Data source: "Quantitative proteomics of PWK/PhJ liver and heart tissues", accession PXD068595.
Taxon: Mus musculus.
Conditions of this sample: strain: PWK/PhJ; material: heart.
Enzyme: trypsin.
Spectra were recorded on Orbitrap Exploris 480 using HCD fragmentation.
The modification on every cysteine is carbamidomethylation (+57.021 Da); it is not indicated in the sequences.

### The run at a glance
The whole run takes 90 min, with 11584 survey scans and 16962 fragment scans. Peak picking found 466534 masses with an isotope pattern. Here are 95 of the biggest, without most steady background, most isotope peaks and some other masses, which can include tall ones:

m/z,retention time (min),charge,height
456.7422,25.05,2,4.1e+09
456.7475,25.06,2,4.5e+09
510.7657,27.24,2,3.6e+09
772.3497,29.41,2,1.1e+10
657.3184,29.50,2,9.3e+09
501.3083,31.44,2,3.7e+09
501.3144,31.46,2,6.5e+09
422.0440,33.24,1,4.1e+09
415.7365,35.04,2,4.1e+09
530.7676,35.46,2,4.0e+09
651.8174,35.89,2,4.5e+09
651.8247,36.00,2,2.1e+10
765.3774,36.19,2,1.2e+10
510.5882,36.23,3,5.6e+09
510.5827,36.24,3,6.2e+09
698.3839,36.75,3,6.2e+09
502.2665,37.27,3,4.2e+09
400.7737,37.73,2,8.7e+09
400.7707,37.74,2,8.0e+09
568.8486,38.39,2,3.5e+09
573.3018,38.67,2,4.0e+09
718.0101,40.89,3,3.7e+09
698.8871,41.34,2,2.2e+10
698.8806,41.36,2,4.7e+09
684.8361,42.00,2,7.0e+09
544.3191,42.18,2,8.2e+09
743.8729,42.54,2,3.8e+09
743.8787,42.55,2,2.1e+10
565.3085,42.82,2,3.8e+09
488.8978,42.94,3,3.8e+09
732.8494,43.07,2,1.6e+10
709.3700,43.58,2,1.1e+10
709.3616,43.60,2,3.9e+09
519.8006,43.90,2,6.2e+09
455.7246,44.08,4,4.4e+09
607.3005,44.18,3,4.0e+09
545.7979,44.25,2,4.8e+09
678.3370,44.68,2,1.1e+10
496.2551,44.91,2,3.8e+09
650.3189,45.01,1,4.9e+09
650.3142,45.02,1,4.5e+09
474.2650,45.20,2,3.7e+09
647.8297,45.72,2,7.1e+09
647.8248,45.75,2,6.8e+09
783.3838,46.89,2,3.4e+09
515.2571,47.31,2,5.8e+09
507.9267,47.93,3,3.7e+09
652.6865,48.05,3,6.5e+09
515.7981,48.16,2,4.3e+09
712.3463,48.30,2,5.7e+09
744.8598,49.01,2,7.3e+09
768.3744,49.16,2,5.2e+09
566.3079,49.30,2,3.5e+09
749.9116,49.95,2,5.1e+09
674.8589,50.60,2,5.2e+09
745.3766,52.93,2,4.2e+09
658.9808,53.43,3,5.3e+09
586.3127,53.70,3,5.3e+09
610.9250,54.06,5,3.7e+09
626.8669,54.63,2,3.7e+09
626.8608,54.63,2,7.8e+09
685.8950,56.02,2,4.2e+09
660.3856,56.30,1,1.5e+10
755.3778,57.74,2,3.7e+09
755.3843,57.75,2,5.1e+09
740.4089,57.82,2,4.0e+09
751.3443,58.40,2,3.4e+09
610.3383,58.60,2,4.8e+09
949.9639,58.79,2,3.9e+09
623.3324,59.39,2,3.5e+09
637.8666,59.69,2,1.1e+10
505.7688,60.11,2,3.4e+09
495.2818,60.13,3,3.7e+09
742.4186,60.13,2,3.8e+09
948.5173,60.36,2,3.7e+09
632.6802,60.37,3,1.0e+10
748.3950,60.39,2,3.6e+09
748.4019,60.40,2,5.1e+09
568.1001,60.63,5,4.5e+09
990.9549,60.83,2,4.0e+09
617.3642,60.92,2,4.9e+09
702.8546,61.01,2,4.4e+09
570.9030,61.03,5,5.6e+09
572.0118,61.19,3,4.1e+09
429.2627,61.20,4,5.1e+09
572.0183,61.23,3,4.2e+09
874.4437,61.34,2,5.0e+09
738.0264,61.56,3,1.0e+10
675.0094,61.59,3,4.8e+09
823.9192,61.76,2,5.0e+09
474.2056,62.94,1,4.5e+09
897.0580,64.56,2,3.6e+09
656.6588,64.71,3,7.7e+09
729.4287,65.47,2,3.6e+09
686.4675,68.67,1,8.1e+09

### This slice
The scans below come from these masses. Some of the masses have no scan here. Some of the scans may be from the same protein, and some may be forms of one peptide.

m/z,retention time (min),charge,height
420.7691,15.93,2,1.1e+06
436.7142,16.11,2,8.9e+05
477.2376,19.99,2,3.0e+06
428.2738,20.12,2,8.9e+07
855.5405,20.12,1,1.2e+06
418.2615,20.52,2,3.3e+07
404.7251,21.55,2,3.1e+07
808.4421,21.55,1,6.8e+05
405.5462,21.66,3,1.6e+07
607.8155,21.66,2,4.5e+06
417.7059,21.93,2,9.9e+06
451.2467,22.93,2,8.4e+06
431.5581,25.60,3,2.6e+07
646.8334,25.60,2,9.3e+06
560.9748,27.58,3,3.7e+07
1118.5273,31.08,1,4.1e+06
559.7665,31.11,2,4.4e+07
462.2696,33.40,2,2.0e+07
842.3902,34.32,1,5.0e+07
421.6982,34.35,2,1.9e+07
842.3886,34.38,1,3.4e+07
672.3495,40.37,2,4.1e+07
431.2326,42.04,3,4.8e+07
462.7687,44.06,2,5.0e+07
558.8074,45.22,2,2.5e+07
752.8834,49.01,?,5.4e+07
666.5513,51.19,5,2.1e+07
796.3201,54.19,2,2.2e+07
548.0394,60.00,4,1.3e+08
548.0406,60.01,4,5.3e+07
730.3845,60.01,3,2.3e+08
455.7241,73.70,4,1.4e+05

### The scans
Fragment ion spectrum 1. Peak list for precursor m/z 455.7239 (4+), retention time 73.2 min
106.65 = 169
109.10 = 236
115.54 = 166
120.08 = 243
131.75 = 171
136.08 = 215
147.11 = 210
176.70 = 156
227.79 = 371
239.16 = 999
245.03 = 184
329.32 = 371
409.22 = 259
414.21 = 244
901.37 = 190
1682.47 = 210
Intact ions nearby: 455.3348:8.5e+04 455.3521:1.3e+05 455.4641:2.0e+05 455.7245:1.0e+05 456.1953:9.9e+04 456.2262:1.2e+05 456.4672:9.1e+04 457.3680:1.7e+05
Explained peaks: none
Call: unidentified

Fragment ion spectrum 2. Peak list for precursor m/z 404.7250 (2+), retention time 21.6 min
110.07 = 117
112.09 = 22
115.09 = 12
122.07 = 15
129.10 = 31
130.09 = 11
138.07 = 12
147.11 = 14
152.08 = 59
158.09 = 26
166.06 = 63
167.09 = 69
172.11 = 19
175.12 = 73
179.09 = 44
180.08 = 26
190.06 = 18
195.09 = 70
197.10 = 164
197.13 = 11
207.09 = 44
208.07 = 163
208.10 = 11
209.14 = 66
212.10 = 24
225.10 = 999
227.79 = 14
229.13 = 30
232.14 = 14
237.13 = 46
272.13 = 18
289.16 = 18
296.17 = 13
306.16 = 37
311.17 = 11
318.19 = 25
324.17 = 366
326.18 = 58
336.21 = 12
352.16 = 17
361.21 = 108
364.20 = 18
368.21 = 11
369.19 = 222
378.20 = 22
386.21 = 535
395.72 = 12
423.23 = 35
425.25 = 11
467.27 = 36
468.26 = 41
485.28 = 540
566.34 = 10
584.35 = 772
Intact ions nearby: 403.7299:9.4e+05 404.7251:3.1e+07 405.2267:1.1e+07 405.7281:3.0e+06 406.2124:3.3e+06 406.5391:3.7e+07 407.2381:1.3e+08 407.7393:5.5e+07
Explained peaks:
- 175.12: y_1
- 232.14: y_2
- 289.16: y_3
- 386.21: y_4
- 485.28: y_5
- 584.35: y_6
- 361.21: y_7++
- 225.10: b_2
- 324.17: b_3
- 423.23: b_4
- 158.09: y_1-NH3
- 272.13: y_3-NH3
- 369.19: y_4-NH3
- 468.26: y_5-NH3
- 207.09: b_2-H2O
- 306.16: b_3-H2O
- 197.10: a_2
- 296.17: a_3
- 395.72: p-H2O++
- 197.13: internal-VP
- 209.14: internal-HV-CO
- 212.10: internal-PGG
- 237.13: internal-HV
- 311.17: internal-VPGG
- 110.07: H immonium
- 112.09: R-NH3 immonium
Call: SHVVPGGR - 99%
From: Plakophilin-2 (Pkp2, Q9CQ73)

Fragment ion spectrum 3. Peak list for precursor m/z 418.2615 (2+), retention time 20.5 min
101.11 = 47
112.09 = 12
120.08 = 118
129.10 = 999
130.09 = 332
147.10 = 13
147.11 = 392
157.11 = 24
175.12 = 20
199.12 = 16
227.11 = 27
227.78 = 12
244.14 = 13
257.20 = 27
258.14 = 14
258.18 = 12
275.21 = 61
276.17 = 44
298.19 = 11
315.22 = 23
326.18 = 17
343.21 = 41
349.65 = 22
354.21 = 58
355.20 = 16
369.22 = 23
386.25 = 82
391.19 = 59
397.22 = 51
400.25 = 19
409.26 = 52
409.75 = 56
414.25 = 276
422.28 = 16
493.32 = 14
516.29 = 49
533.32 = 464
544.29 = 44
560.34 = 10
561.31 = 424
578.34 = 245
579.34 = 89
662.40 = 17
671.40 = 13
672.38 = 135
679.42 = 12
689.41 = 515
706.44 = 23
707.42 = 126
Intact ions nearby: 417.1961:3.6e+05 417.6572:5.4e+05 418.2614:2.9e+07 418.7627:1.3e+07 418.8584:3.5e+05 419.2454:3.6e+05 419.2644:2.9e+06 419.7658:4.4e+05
Explained peaks:
- 147.11: y_1
- 275.21: y_2
- 493.32: y_4
- 679.42: y_6
- 244.14: b_2
- 343.21: b_3
- 414.25: b_4
- 561.31: b_5
- 689.41: b_6
- 129.10: y_1-H2O
- 130.09: y_1-NH3
- 257.20: y_2-H2O
- 258.18: y_2-NH3
- 227.11: b_2-NH3
- 326.18: b_3-NH3
- 397.22: b_4-NH3
- 544.29: b_5-NH3
- 671.40: b_6-H2O
- 672.38: b_6-NH3
- 315.22: a_3
- 386.25: a_4
- 533.32: a_5
- 409.26: p-H2O++
- 409.75: p-NH3++
- 258.14: internal-SVA
- 276.17: internal-FK
- 101.11: K immonium
- 112.09: R-NH3 immonium
- 120.08: F immonium
Call: RSVAFKK - 99%
From: Histone H1.0 (H1-0, P10922)

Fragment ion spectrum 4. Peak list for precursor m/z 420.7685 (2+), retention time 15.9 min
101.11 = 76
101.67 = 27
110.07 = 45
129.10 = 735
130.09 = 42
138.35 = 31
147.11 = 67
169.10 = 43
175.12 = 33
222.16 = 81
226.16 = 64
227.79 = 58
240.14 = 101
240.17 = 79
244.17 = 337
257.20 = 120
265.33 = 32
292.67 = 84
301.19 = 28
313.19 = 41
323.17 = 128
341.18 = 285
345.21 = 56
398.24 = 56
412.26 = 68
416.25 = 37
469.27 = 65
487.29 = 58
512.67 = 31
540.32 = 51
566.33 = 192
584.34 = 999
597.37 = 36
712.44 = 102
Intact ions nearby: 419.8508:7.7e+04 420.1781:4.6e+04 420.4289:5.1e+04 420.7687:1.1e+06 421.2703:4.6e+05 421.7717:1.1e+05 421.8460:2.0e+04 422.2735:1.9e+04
Explained peaks:
- 147.11: y_1
- 244.17: y_2
- 345.21: y_3
- 416.25: y_4
- 487.29: y_5
- 584.34: y_6
- 292.67: y_6++
- 712.44: y_7
- 257.20: b_2
- 597.37: b_6
- 129.10: y_1-H2O
- 130.09: y_1-NH3
- 226.16: y_2-H2O
- 398.24: y_4-H2O
- 469.27: y_5-H2O
- 566.33: y_6-H2O
- 240.17: b_2-NH3
- 101.11: a_1
- 412.26: p-NH3++
- 169.10: internal-PA
- 240.14: internal-PAA
- 341.18: internal-PAAT
Call: KKPAATPK - 99%
From: Histone H1.0 (H1-0, P10922)

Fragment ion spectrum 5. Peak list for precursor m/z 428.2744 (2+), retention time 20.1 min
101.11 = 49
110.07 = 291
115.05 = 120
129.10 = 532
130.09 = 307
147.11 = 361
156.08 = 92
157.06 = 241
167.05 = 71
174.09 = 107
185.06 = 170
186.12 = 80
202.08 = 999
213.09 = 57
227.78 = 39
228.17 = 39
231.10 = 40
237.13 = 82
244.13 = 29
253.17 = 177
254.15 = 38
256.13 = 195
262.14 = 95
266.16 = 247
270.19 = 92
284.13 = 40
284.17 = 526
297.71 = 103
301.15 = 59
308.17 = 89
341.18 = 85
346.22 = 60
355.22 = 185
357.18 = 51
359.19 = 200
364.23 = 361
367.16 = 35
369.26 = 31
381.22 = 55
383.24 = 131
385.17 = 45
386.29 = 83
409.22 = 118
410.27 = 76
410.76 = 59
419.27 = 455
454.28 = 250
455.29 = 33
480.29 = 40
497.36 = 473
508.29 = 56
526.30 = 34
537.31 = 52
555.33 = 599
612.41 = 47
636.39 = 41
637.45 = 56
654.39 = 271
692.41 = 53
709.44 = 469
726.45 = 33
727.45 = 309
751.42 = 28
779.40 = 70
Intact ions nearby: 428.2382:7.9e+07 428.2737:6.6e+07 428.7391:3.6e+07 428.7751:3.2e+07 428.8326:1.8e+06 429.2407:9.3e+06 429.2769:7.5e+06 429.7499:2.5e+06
Explained peaks:
- 147.11: y_1
- 262.14: y_2
- 359.19: y_3
- 270.19: b_2
- 369.26: b_3
- 497.36: b_4
- 297.71: b_5++
- 709.44: b_6
- 355.22: b_6++
- 129.10: y_1-H2O
- 130.09: y_1-NH3
- 244.13: y_2-H2O
- 341.18: y_3-H2O
- 253.17: b_2-NH3
- 692.41: b_6-NH3
- 346.22: b_6-H2O++
- 419.27: p-H2O++
- 101.11: K immonium
Call: IRVKPDK - 99%
From: Electron transfer flavoprotein subunit beta (Etfb, Q9DCW4)
Another precursor seems to contribute: SNVTAVHK [z=2] - b_2 202.08, y_2 284.17, b_3 301.15, y_3 383.24, y_4 454.28, y_5 555.33, y_6 654.39

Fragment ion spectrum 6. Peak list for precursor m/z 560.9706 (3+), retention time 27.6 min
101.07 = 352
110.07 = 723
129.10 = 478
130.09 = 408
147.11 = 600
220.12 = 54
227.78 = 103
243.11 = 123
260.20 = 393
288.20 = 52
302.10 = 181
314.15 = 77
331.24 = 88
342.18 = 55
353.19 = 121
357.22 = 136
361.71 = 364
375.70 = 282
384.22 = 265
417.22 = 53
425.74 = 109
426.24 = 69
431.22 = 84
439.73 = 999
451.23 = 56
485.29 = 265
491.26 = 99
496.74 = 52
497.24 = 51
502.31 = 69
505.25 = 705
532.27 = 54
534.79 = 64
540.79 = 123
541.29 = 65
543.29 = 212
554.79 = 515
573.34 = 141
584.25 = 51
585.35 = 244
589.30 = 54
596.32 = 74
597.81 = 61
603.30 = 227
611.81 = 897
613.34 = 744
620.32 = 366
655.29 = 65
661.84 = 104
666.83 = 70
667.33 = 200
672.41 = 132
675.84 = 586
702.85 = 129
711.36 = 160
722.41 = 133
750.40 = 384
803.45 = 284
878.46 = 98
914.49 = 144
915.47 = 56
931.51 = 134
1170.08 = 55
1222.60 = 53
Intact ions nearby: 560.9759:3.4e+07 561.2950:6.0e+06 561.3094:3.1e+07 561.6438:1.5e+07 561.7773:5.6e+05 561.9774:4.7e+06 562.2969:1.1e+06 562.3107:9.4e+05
Explained peaks:
- 147.11: y_1
- 260.20: y_2
- 331.24: y_3
- 573.34: y_5
- 672.41: y_6
- 803.45: y_7
- 931.51: y_8
- 534.79: y_9++
- 357.22: b_3
- 485.29: b_4
- 613.34: b_5
- 750.40: b_6
- 375.70: b_6++
- 878.46: b_7
- 439.73: b_7++
- 505.25: b_8++
- 554.79: b_9++
- 1222.60: b_10
- 611.81: b_10++
- 675.84: b_11++
- 711.36: b_12++
- 129.10: y_1-H2O
- 130.09: y_1-NH3
- 914.49: y_8-NH3
- 596.32: b_5-NH3
- 431.22: b_7-NH3++
- 496.74: b_8-NH3++
- 603.30: b_10-NH3++
- 666.83: b_11-H2O++
- 667.33: b_11-NH3++
- 702.85: b_12-NH3++
- 585.35: a_5
- 722.41: a_6
- 243.11: internal-NQ
- 314.15: internal-NQA
- 342.18: internal-VNQ
- 101.07: Q immonium
- 110.07: H immonium
Call: RTVQQHQMVNQALK - 99%
From: BolA-like protein 3 (Bola3, Q8CEI1)

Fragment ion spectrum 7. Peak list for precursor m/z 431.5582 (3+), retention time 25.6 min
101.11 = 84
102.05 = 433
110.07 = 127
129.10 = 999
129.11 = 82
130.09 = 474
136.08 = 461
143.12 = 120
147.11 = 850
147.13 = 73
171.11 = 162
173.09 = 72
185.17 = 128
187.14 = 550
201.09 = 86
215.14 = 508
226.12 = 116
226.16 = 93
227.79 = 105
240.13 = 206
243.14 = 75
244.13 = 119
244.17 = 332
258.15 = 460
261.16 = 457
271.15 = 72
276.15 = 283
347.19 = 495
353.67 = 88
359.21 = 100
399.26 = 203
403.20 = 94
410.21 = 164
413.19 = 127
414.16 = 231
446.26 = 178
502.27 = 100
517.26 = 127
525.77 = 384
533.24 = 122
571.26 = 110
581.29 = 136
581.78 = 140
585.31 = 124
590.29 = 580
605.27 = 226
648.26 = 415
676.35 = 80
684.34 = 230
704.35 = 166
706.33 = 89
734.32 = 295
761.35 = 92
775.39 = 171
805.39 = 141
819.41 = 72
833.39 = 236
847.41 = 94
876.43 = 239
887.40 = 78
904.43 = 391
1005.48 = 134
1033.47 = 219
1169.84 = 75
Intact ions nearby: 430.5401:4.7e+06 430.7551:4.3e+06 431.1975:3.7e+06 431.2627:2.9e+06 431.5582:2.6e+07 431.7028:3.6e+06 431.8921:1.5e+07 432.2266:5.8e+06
Explained peaks:
- 147.11: y_1
- 276.15: y_2
- 347.19: y_3
- 446.26: y_4
- 525.77: y_9++
- 590.29: y_10++
- 684.34: b_6
- 847.41: b_7
- 129.10: y_1-H2O
- 130.09: y_1-NH3
- 258.15: y_2-H2O
- 353.67: y_6-NH3++
- 581.29: y_10-H2O++
- 581.78: y_10-NH3++
- 215.14: a_2
- 819.41: a_7
- 101.11: K immonium
- 102.05: E immonium
- 129.11: R immonium
- 136.08: Y immonium
Call: LENRGNYVAEK - 99%
From: Betaine--homocysteine S-methyltransferase 1 (Bhmt, O35490)

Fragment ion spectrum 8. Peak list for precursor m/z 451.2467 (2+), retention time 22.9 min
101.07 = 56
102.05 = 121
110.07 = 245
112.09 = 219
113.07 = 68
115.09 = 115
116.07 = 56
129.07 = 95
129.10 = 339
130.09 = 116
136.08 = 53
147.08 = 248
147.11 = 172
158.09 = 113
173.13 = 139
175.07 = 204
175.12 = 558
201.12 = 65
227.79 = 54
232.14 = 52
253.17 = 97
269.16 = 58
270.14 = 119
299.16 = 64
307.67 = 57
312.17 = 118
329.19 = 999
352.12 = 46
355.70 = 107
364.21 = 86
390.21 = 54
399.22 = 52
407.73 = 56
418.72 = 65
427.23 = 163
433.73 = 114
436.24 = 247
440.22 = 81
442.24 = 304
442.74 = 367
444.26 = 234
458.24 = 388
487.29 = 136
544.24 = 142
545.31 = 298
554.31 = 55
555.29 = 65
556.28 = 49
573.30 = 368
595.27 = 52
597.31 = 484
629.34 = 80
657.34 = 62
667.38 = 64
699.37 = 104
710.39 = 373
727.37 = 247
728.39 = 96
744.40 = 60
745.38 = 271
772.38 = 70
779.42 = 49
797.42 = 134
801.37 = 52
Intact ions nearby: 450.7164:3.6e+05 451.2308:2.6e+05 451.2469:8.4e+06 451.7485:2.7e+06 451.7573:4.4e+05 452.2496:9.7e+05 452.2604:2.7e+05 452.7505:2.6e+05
Explained peaks:
- 175.12: y_1
- 232.14: y_2
- 329.19: y_3
- 458.24: y_4
- 307.67: y_5++
- 364.21: y_6++
- 407.73: y_7++
- 175.07: b_2
- 444.26: b_4
- 573.30: b_5
- 727.37: b_7
- 158.09: y_1-NH3
- 312.17: y_3-NH3
- 440.22: y_4-H2O
- 597.31: y_5-NH3
- 299.16: y_5-NH3++
- 710.39: y_6-NH3
- 355.70: y_6-NH3++
- 797.42: y_7-NH3
- 270.14: b_3-H2O
- 427.23: b_4-NH3
- 555.29: b_5-H2O
- 556.28: b_5-NH3
- 147.08: a_2
- 545.31: a_5
- 699.37: a_7
- 442.24: p-H2O++
- 442.74: p-NH3++
- 173.13: internal-SL-CO
- 201.12: internal-SL
- 102.05: E immonium
- 112.09: R-NH3 immonium
Call: SSLREPGR - 99%
From: Plakophilin-2 (Pkp2, Q9CQ73)

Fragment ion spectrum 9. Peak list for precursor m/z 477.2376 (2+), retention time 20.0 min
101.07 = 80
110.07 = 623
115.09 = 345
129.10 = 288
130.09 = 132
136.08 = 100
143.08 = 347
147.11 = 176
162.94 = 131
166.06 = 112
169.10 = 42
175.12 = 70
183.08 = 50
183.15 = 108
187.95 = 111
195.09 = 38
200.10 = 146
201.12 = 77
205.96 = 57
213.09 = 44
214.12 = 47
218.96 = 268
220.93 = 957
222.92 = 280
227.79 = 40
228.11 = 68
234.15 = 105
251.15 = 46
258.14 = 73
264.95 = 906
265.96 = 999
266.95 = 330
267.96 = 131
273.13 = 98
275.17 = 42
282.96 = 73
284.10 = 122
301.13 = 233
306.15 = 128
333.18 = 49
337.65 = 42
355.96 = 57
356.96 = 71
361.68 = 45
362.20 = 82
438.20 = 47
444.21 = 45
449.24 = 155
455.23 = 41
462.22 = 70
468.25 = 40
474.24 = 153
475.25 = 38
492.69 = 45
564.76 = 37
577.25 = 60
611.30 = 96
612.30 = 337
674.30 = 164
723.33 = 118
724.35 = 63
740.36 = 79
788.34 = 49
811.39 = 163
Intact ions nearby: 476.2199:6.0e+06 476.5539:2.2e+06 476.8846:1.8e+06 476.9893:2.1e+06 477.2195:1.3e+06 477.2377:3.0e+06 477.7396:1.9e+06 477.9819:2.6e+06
Explained peaks:
- 147.11: y_1
- 275.17: y_2
- 362.20: y_3
- 449.24: y_4
- 612.30: y_5
- 740.36: y_6
- 811.39: y_7
- 143.08: b_2
- 214.12: b_3
- 129.10: y_1-H2O
- 130.09: y_1-NH3
- 258.14: y_2-NH3
- 723.33: y_6-NH3
- 361.68: y_6-H2O++
- 115.09: a_2
- 101.07: Q immonium
- 136.08: Y immonium
Call: AAAQYSSQK - 99%
From: Plakophilin-2 (Pkp2, Q9CQ73)

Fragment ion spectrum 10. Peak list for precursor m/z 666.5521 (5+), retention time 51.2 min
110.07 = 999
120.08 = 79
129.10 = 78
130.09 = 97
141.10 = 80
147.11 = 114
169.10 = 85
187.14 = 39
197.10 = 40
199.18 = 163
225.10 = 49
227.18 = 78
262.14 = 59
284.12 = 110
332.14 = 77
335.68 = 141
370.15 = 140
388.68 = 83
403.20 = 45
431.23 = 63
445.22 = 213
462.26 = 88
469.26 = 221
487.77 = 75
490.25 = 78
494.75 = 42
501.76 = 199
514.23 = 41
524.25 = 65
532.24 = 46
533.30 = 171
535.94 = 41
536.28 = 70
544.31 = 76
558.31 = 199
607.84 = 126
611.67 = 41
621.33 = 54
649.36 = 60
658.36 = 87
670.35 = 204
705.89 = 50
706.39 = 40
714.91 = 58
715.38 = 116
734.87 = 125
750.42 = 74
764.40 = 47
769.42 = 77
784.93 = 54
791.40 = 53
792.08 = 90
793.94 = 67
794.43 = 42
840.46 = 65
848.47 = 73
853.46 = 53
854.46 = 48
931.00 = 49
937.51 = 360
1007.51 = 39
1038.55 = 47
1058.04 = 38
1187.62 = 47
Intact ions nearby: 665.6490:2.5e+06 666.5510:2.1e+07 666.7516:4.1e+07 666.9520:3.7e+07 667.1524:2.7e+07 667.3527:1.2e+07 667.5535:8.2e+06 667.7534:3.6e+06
Explained peaks: none
Call: none found

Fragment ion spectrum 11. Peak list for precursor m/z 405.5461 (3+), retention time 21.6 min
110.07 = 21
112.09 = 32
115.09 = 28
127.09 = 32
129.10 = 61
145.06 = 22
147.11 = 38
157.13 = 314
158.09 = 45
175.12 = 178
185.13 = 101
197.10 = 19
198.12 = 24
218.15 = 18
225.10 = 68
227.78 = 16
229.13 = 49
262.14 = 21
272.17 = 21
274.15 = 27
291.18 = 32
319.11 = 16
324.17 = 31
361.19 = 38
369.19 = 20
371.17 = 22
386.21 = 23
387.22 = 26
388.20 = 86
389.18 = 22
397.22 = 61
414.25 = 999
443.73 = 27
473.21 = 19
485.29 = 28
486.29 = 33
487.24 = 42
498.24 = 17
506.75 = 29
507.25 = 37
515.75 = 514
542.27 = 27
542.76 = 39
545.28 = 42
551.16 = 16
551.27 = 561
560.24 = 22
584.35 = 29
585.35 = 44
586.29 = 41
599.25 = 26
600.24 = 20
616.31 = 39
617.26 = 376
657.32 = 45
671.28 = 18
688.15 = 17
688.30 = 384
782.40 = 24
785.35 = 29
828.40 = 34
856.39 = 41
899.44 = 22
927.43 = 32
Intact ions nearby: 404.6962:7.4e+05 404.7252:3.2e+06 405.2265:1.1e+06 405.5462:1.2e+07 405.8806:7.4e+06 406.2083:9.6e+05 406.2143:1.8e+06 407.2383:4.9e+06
Explained peaks:
- 175.12: y_1
- 414.25: y_4
- 586.29: y_6
- 443.73: y_9++
- 487.24: y_10++
- 515.75: y_11++
- 551.27: y_12++
- 185.13: b_2
- 158.09: y_1-NH3
- 229.13: y_2-NH3
- 397.22: y_4-NH3
- 782.40: y_8-NH3
- 506.75: y_11-H2O++
- 507.25: y_11-NH3++
- 542.27: y_12-H2O++
- 542.76: y_12-NH3++
- 157.13: a_2
- 145.06: internal-GS
- 112.09: R-NH3 immonium
Call: LAGSSGRGDPAAR - 99%
From: Plakophilin-2 (Pkp2, Q9CQ73)
Another precursor seems to contribute: SHVVPGGR [z=2] - b_2 225.10, b_3 324.17, y_4 386.21, y_5 485.29, y_6 584.35

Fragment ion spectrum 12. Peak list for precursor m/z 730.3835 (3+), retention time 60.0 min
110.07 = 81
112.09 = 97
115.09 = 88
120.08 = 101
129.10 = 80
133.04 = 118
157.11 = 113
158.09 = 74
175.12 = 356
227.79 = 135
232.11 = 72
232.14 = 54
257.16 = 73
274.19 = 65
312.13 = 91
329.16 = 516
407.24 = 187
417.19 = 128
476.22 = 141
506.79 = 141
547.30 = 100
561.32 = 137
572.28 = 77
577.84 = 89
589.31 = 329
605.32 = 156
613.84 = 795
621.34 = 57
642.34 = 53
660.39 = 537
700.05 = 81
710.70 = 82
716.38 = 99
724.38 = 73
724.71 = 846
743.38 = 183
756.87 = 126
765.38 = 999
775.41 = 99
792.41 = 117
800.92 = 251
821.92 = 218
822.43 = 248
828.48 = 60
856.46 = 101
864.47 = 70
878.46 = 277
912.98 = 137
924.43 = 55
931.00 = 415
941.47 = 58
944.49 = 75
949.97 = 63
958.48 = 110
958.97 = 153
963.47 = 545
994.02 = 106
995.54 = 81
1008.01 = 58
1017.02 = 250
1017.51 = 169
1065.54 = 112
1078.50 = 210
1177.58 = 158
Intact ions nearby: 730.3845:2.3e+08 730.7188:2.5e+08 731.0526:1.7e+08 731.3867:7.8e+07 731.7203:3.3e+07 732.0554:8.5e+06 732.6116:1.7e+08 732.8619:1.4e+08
Explained peaks:
- 175.12: y_1
- 274.19: y_2
- 547.30: y_4
- 660.39: y_5
- 775.41: y_6
- 963.47: y_8
- 1078.50: y_9
- 1177.58: y_10
- 800.92: y_14++
- 931.00: y_16++
- 1017.02: y_18++
- 329.16: b_3
- 476.22: b_4
- 589.31: b_5
- 743.38: b_7
- 856.46: b_8
- 506.79: b_9++
- 613.84: b_11++
- 642.34: b_12++
- 765.38: b_14++
- 821.92: b_15++
- 878.46: b_16++
- 958.48: b_17++
- 1008.01: b_18++
- 157.11: y_1-H2O
- 158.09: y_1-NH3
- 257.16: y_2-NH3
- 417.19: y_3-NH3
- 792.41: y_14-NH3++
- 312.13: b_3-NH3
- 572.28: b_5-NH3
- 995.54: b_9-NH3
- 605.32: b_11-NH3++
- 756.87: b_14-NH3++
- 949.97: b_17-NH3++
- 561.32: a_5
- 724.38: p-H2O+++
- 724.71: p-NH3+++
- 112.09: R-NH3 immonium
- 120.08: F immonium
- 133.04: C(cam) immonium
- 822.43: b_15++ 13C
- 958.97: b_17++ 13C
Call: RGDFIPGLRVDGMDILCVR - 99%
From: Pyruvate dehydrogenase E1 component subunit alpha, somatic form, mitochondrial (Pdha1, P35486)

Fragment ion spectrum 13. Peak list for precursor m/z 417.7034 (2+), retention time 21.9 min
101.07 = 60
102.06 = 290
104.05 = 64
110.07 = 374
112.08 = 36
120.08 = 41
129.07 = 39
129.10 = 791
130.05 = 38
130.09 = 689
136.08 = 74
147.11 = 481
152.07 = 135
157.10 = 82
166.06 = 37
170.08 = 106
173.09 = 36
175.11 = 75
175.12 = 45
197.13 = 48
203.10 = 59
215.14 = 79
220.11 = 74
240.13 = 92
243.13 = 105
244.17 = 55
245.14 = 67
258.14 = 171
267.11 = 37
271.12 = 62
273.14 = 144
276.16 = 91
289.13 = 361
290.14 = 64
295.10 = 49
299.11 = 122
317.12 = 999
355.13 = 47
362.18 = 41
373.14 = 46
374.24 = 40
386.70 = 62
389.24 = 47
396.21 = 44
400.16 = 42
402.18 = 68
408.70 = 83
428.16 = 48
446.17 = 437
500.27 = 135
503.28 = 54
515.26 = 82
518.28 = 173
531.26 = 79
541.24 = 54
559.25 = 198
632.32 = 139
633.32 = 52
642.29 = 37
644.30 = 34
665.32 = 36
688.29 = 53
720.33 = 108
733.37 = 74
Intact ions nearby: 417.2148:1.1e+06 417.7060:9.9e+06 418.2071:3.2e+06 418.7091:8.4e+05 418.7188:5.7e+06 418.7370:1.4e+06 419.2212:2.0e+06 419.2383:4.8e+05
Explained peaks:
- 147.11: y_1
- 276.16: y_2
- 389.24: y_3
- 518.28: y_4
- 317.12: b_3
- 446.17: b_4
- 559.25: b_5
- 688.29: b_6
- 129.10: y_1-H2O
- 130.09: y_1-NH3
- 258.14: y_2-H2O
- 500.27: y_4-H2O
- 299.11: b_3-H2O
- 428.16: b_4-H2O
- 541.24: b_5-H2O
- 289.13: a_3
- 531.26: a_5
- 408.70: p-H2O++
- 102.06: E immonium
- 104.05: M immonium
Call: NAMELEK - 60% / PM[Oxidation]SNLEK - 15% / other - 25%
More than one peptide fits the precursor and some of the fragments.
From: Transmembrane protein 247 (Tmem247, Q497K7), if the peptide is right

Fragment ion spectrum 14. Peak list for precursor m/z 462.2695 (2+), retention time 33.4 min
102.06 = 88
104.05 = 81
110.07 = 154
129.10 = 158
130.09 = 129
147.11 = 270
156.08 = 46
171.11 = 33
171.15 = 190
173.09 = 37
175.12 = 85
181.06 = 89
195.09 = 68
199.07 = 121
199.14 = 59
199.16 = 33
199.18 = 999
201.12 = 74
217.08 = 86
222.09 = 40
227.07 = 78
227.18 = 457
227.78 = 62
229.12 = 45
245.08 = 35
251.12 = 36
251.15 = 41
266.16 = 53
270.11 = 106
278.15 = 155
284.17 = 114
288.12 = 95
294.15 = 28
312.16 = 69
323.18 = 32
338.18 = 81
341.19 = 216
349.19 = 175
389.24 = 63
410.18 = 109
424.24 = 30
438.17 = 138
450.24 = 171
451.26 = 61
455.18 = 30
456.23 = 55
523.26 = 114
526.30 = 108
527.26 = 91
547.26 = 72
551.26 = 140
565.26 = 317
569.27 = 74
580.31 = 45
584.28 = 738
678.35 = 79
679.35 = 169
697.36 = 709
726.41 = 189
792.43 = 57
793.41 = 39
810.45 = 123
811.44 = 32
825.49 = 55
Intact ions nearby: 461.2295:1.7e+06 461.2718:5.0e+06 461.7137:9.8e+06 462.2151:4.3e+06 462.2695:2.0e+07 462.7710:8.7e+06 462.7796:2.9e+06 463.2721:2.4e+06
Explained peaks:
- 147.11: y_1
- 284.17: y_2
- 341.19: y_3
- 456.23: y_4
- 527.26: y_5
- 584.28: y_6
- 697.36: y_7
- 349.19: y_7++
- 810.45: y_8
- 227.18: b_2
- 129.10: y_1-H2O
- 130.09: y_1-NH3
- 266.16: y_2-H2O
- 323.18: y_3-H2O
- 679.35: y_7-H2O
- 792.43: y_8-H2O
- 199.18: a_2
- 171.11: internal-IG
- 195.09: internal-GH
- 110.07: H immonium
Call: LLIGADGHK - 99%
From: Ubiquinone biosynthesis monooxygenase COQ6, mitochondrial (Coq6, Q8R1S0)

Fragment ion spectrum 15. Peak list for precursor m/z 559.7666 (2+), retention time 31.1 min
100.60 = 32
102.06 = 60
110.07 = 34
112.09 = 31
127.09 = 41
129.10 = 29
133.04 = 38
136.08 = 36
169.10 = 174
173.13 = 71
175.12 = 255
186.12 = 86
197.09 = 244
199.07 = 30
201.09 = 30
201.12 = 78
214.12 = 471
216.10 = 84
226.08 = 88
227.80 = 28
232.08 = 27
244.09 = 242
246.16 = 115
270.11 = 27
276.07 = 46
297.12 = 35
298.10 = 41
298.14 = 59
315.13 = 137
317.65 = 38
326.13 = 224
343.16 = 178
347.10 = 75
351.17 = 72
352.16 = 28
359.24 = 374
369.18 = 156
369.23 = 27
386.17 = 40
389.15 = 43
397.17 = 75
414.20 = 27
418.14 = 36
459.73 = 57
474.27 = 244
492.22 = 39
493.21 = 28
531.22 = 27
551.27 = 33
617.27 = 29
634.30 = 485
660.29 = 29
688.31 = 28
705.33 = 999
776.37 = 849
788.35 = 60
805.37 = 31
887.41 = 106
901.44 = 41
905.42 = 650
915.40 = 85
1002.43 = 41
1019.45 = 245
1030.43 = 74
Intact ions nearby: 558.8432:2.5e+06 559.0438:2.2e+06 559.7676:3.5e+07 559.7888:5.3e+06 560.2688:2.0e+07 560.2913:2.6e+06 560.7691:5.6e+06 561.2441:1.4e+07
Explained peaks:
- 175.12: y_1
- 246.16: y_2
- 359.24: y_3
- 474.27: y_4
- 634.30: y_5
- 317.65: y_5++
- 705.33: y_6
- 776.37: y_7
- 905.42: y_8
- 1019.45: y_9
- 214.12: b_2
- 343.16: b_3
- 414.20: b_4
- 617.27: y_5-NH3
- 688.31: y_6-NH3
- 887.41: y_8-H2O
- 1002.43: y_9-NH3
- 197.09: b_2-NH3
- 326.13: b_3-NH3
- 397.17: b_4-NH3
- 186.12: a_2
- 201.09: internal-EA
- 216.10: internal-NE-CO
- 226.08: internal-NE-H2O
- 232.08: internal-AC
- 244.09: internal-NE
- 276.07: internal-CD
- 297.12: internal-NEA-H2O
- 315.13: internal-NEA
- 347.10: internal-ACD
- 386.17: internal-NEAA
- 389.15: internal-CDI
- 418.14: internal-AACD
- 102.06: E immonium
- 112.09: R-NH3 immonium
- 133.04: C(cam) immonium
Call: VNEAACDIAR - 99%
From: Betaine--homocysteine S-methyltransferase 1 (Bhmt, O35490)

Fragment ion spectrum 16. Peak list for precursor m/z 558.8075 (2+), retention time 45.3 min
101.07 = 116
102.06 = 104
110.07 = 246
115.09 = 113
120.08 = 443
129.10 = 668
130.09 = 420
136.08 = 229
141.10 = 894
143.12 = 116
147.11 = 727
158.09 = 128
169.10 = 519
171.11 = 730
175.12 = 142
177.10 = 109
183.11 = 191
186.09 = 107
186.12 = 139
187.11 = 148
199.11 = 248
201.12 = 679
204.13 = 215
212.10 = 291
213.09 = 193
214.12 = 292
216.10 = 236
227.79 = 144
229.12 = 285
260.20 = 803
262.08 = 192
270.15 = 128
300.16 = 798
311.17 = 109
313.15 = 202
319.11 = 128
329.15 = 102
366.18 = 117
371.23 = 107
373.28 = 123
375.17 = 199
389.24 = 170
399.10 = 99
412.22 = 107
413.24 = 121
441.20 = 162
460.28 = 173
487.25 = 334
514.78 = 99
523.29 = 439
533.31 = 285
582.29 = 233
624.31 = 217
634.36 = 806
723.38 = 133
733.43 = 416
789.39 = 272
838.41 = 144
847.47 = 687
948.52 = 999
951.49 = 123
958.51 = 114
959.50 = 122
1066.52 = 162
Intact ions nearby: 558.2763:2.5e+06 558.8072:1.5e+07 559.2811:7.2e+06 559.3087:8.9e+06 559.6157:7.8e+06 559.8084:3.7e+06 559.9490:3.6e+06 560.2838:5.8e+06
Explained peaks:
- 147.11: y_1
- 260.20: y_2
- 373.28: y_3
- 533.31: y_4
- 634.36: y_5
- 733.43: y_6
- 847.47: y_7
- 948.52: y_8
- 523.29: y_9++
- 169.10: b_2
- 270.15: b_3
- 129.10: y_1-H2O
- 130.09: y_1-NH3
- 514.78: y_9-NH3++
- 366.18: b_4-H2O
- 141.10: a_2
- 171.11: internal-PT-CO
- 183.11: internal-VT-H2O
- 186.12: internal-NV-CO
- 199.11: internal-PT
- 201.12: internal-VT
- 214.12: internal-NV
- 216.10: internal-TN
- 262.08: internal-TC
- 313.15: internal-PTN
- 375.17: internal-TCI
Call: APTNVTCILK - 99%
From: von Willebrand factor A domain-containing protein 8 (Vwa8, Q8CC88)

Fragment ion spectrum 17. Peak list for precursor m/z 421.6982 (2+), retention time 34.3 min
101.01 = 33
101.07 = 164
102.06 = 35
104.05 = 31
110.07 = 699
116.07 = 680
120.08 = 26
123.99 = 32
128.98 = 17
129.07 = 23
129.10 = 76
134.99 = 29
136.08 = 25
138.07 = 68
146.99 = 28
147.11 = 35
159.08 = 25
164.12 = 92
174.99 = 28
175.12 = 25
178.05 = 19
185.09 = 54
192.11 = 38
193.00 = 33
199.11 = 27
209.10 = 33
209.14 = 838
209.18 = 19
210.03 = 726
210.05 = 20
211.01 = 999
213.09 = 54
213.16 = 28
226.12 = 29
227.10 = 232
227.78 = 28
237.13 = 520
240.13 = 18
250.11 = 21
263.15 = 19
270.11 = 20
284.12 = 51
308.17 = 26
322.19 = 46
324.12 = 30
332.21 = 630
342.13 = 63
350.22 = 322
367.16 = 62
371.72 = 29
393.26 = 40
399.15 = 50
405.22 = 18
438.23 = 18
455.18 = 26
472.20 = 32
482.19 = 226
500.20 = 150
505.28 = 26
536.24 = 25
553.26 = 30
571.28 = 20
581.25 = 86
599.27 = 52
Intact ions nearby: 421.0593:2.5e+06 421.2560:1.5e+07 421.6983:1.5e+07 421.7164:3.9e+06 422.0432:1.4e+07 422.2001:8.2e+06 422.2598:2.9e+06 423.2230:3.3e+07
Explained peaks:
- 116.07: y_1
- 213.09: b_2
- 342.13: b_3
- 399.15: b_4
- 500.20: b_5
- 599.27: b_6
- 226.12: y_2-H2O
- 227.10: y_2-NH3
- 324.12: b_3-H2O
- 482.19: b_5-H2O
- 581.25: b_6-H2O
- 185.09: a_2
- 472.20: a_5
- 571.28: a_6
- 284.12: internal-PEG
- 101.07: Q immonium
- 102.06: E immonium
Call: DPEGTVQP - 99%
From: Cysteine-rich protein 2 (Crip2, Q9DCT8)

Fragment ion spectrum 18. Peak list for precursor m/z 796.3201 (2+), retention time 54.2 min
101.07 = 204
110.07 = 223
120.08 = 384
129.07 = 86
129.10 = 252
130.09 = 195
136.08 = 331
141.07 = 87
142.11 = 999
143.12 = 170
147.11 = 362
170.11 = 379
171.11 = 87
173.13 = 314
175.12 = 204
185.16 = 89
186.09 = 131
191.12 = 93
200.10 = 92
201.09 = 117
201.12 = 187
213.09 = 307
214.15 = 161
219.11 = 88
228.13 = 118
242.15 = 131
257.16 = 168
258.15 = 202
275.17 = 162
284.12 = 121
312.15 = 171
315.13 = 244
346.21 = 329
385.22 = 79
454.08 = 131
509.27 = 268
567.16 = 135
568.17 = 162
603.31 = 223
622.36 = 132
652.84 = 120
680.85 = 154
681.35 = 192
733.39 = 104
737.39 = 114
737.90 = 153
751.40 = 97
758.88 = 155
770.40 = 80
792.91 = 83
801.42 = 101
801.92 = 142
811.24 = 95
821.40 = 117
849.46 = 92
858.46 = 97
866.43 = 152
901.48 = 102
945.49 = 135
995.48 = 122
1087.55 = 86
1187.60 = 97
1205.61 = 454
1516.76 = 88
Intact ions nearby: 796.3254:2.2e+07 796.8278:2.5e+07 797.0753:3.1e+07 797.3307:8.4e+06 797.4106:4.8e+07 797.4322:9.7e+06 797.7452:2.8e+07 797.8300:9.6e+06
Explained peaks: none
Call: unidentified
Seems to contain ions of: GGAEVQIFAPDVPQMHVIDHTK [z=3] - y_1 147.11, b_3 186.09, b_4 315.13, y_3 385.22, y_7 849.46, y_10 1205.61, y_13 1516.76

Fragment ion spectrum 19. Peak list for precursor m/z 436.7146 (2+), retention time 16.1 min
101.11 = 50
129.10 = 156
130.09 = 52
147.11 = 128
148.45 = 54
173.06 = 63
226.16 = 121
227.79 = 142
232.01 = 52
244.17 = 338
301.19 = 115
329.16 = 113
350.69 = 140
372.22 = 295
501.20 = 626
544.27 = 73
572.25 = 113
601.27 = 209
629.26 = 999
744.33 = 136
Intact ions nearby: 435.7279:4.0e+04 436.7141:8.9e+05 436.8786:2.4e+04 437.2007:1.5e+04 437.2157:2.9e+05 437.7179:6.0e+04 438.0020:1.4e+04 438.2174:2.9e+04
Explained peaks:
- 147.11: y_1
- 244.17: y_2
- 301.19: y_3
- 372.22: y_4
- 544.27: y_6
- 350.69: y_7++
- 173.06: b_2
- 329.16: b_3
- 501.20: b_5
- 572.25: b_6
- 629.26: b_7
- 129.10: y_1-H2O
- 130.09: y_1-NH3
- 226.16: y_2-H2O
- 601.27: a_7
- 101.11: K immonium
Call: GDRGDAGPK - 99%
From: Collagen alpha-1(I) chain (Col1a1, P11087)

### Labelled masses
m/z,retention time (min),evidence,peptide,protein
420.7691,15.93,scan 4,KKPAATPK,H1-0
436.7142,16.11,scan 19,GDRGDAGPK,Col1a1
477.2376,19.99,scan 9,AAAQYSSQK,Pkp2
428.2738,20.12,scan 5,IRVKPDK,Etfb
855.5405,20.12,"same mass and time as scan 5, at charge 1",IRVKPDK,Etfb
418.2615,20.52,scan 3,RSVAFKK,H1-0
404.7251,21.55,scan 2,SHVVPGGR,Pkp2
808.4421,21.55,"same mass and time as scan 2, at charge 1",SHVVPGGR,Pkp2
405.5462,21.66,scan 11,LAGSSGRGDPAAR,Pkp2
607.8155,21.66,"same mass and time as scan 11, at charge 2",LAGSSGRGDPAAR,Pkp2
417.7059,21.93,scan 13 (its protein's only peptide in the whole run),NAMELEK (uncertain),"Tmem247, if the peptide is right (rests on one peptide)"
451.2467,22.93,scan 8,SSLREPGR,Pkp2
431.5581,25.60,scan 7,LENRGNYVAEK,Bhmt
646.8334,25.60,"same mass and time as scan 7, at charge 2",LENRGNYVAEK,Bhmt
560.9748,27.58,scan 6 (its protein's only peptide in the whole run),RTVQQHQMVNQALK,Bola3 (rests on one peptide)
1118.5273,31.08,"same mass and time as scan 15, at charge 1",VNEAACDIAR,Bhmt
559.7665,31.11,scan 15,VNEAACDIAR,Bhmt
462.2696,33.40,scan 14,LLIGADGHK,Coq6
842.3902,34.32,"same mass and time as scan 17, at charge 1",DPEGTVQP,Crip2
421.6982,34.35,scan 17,DPEGTVQP,Crip2
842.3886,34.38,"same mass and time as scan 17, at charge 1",DPEGTVQP,Crip2
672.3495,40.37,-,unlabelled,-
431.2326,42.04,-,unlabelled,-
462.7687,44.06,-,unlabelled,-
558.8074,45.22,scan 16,APTNVTCILK,Vwa8
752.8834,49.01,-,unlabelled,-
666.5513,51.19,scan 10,unlabelled,-
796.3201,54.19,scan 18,unlabelled,-
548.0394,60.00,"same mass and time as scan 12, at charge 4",RGDFIPGLRVDGMDILCVR,Pdha1
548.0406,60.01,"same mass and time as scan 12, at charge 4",RGDFIPGLRVDGMDILCVR,Pdha1
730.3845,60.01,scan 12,RGDFIPGLRVDGMDILCVR,Pdha1
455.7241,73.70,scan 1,unlabelled,-

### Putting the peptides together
- Scans 2, 8, 9 and 11: 4 peptides of Plakophilin-2 (Pkp2, Q9CQ73). These scans cover residues 40-52, 126-134, 172-179 and 268-275 of its 795 residues.
- Scans 3 and 4: 2 peptides of Histone H1.0 (H1-0, P10922). These scans cover residues 103-109 and 148-155 of its 194 residues.
- Scans 7 and 15: 2 peptides of Betaine--homocysteine S-methyltransferase 1 (Bhmt, O35490). These scans cover residues 83-93 and 99-108 of its 407 residues.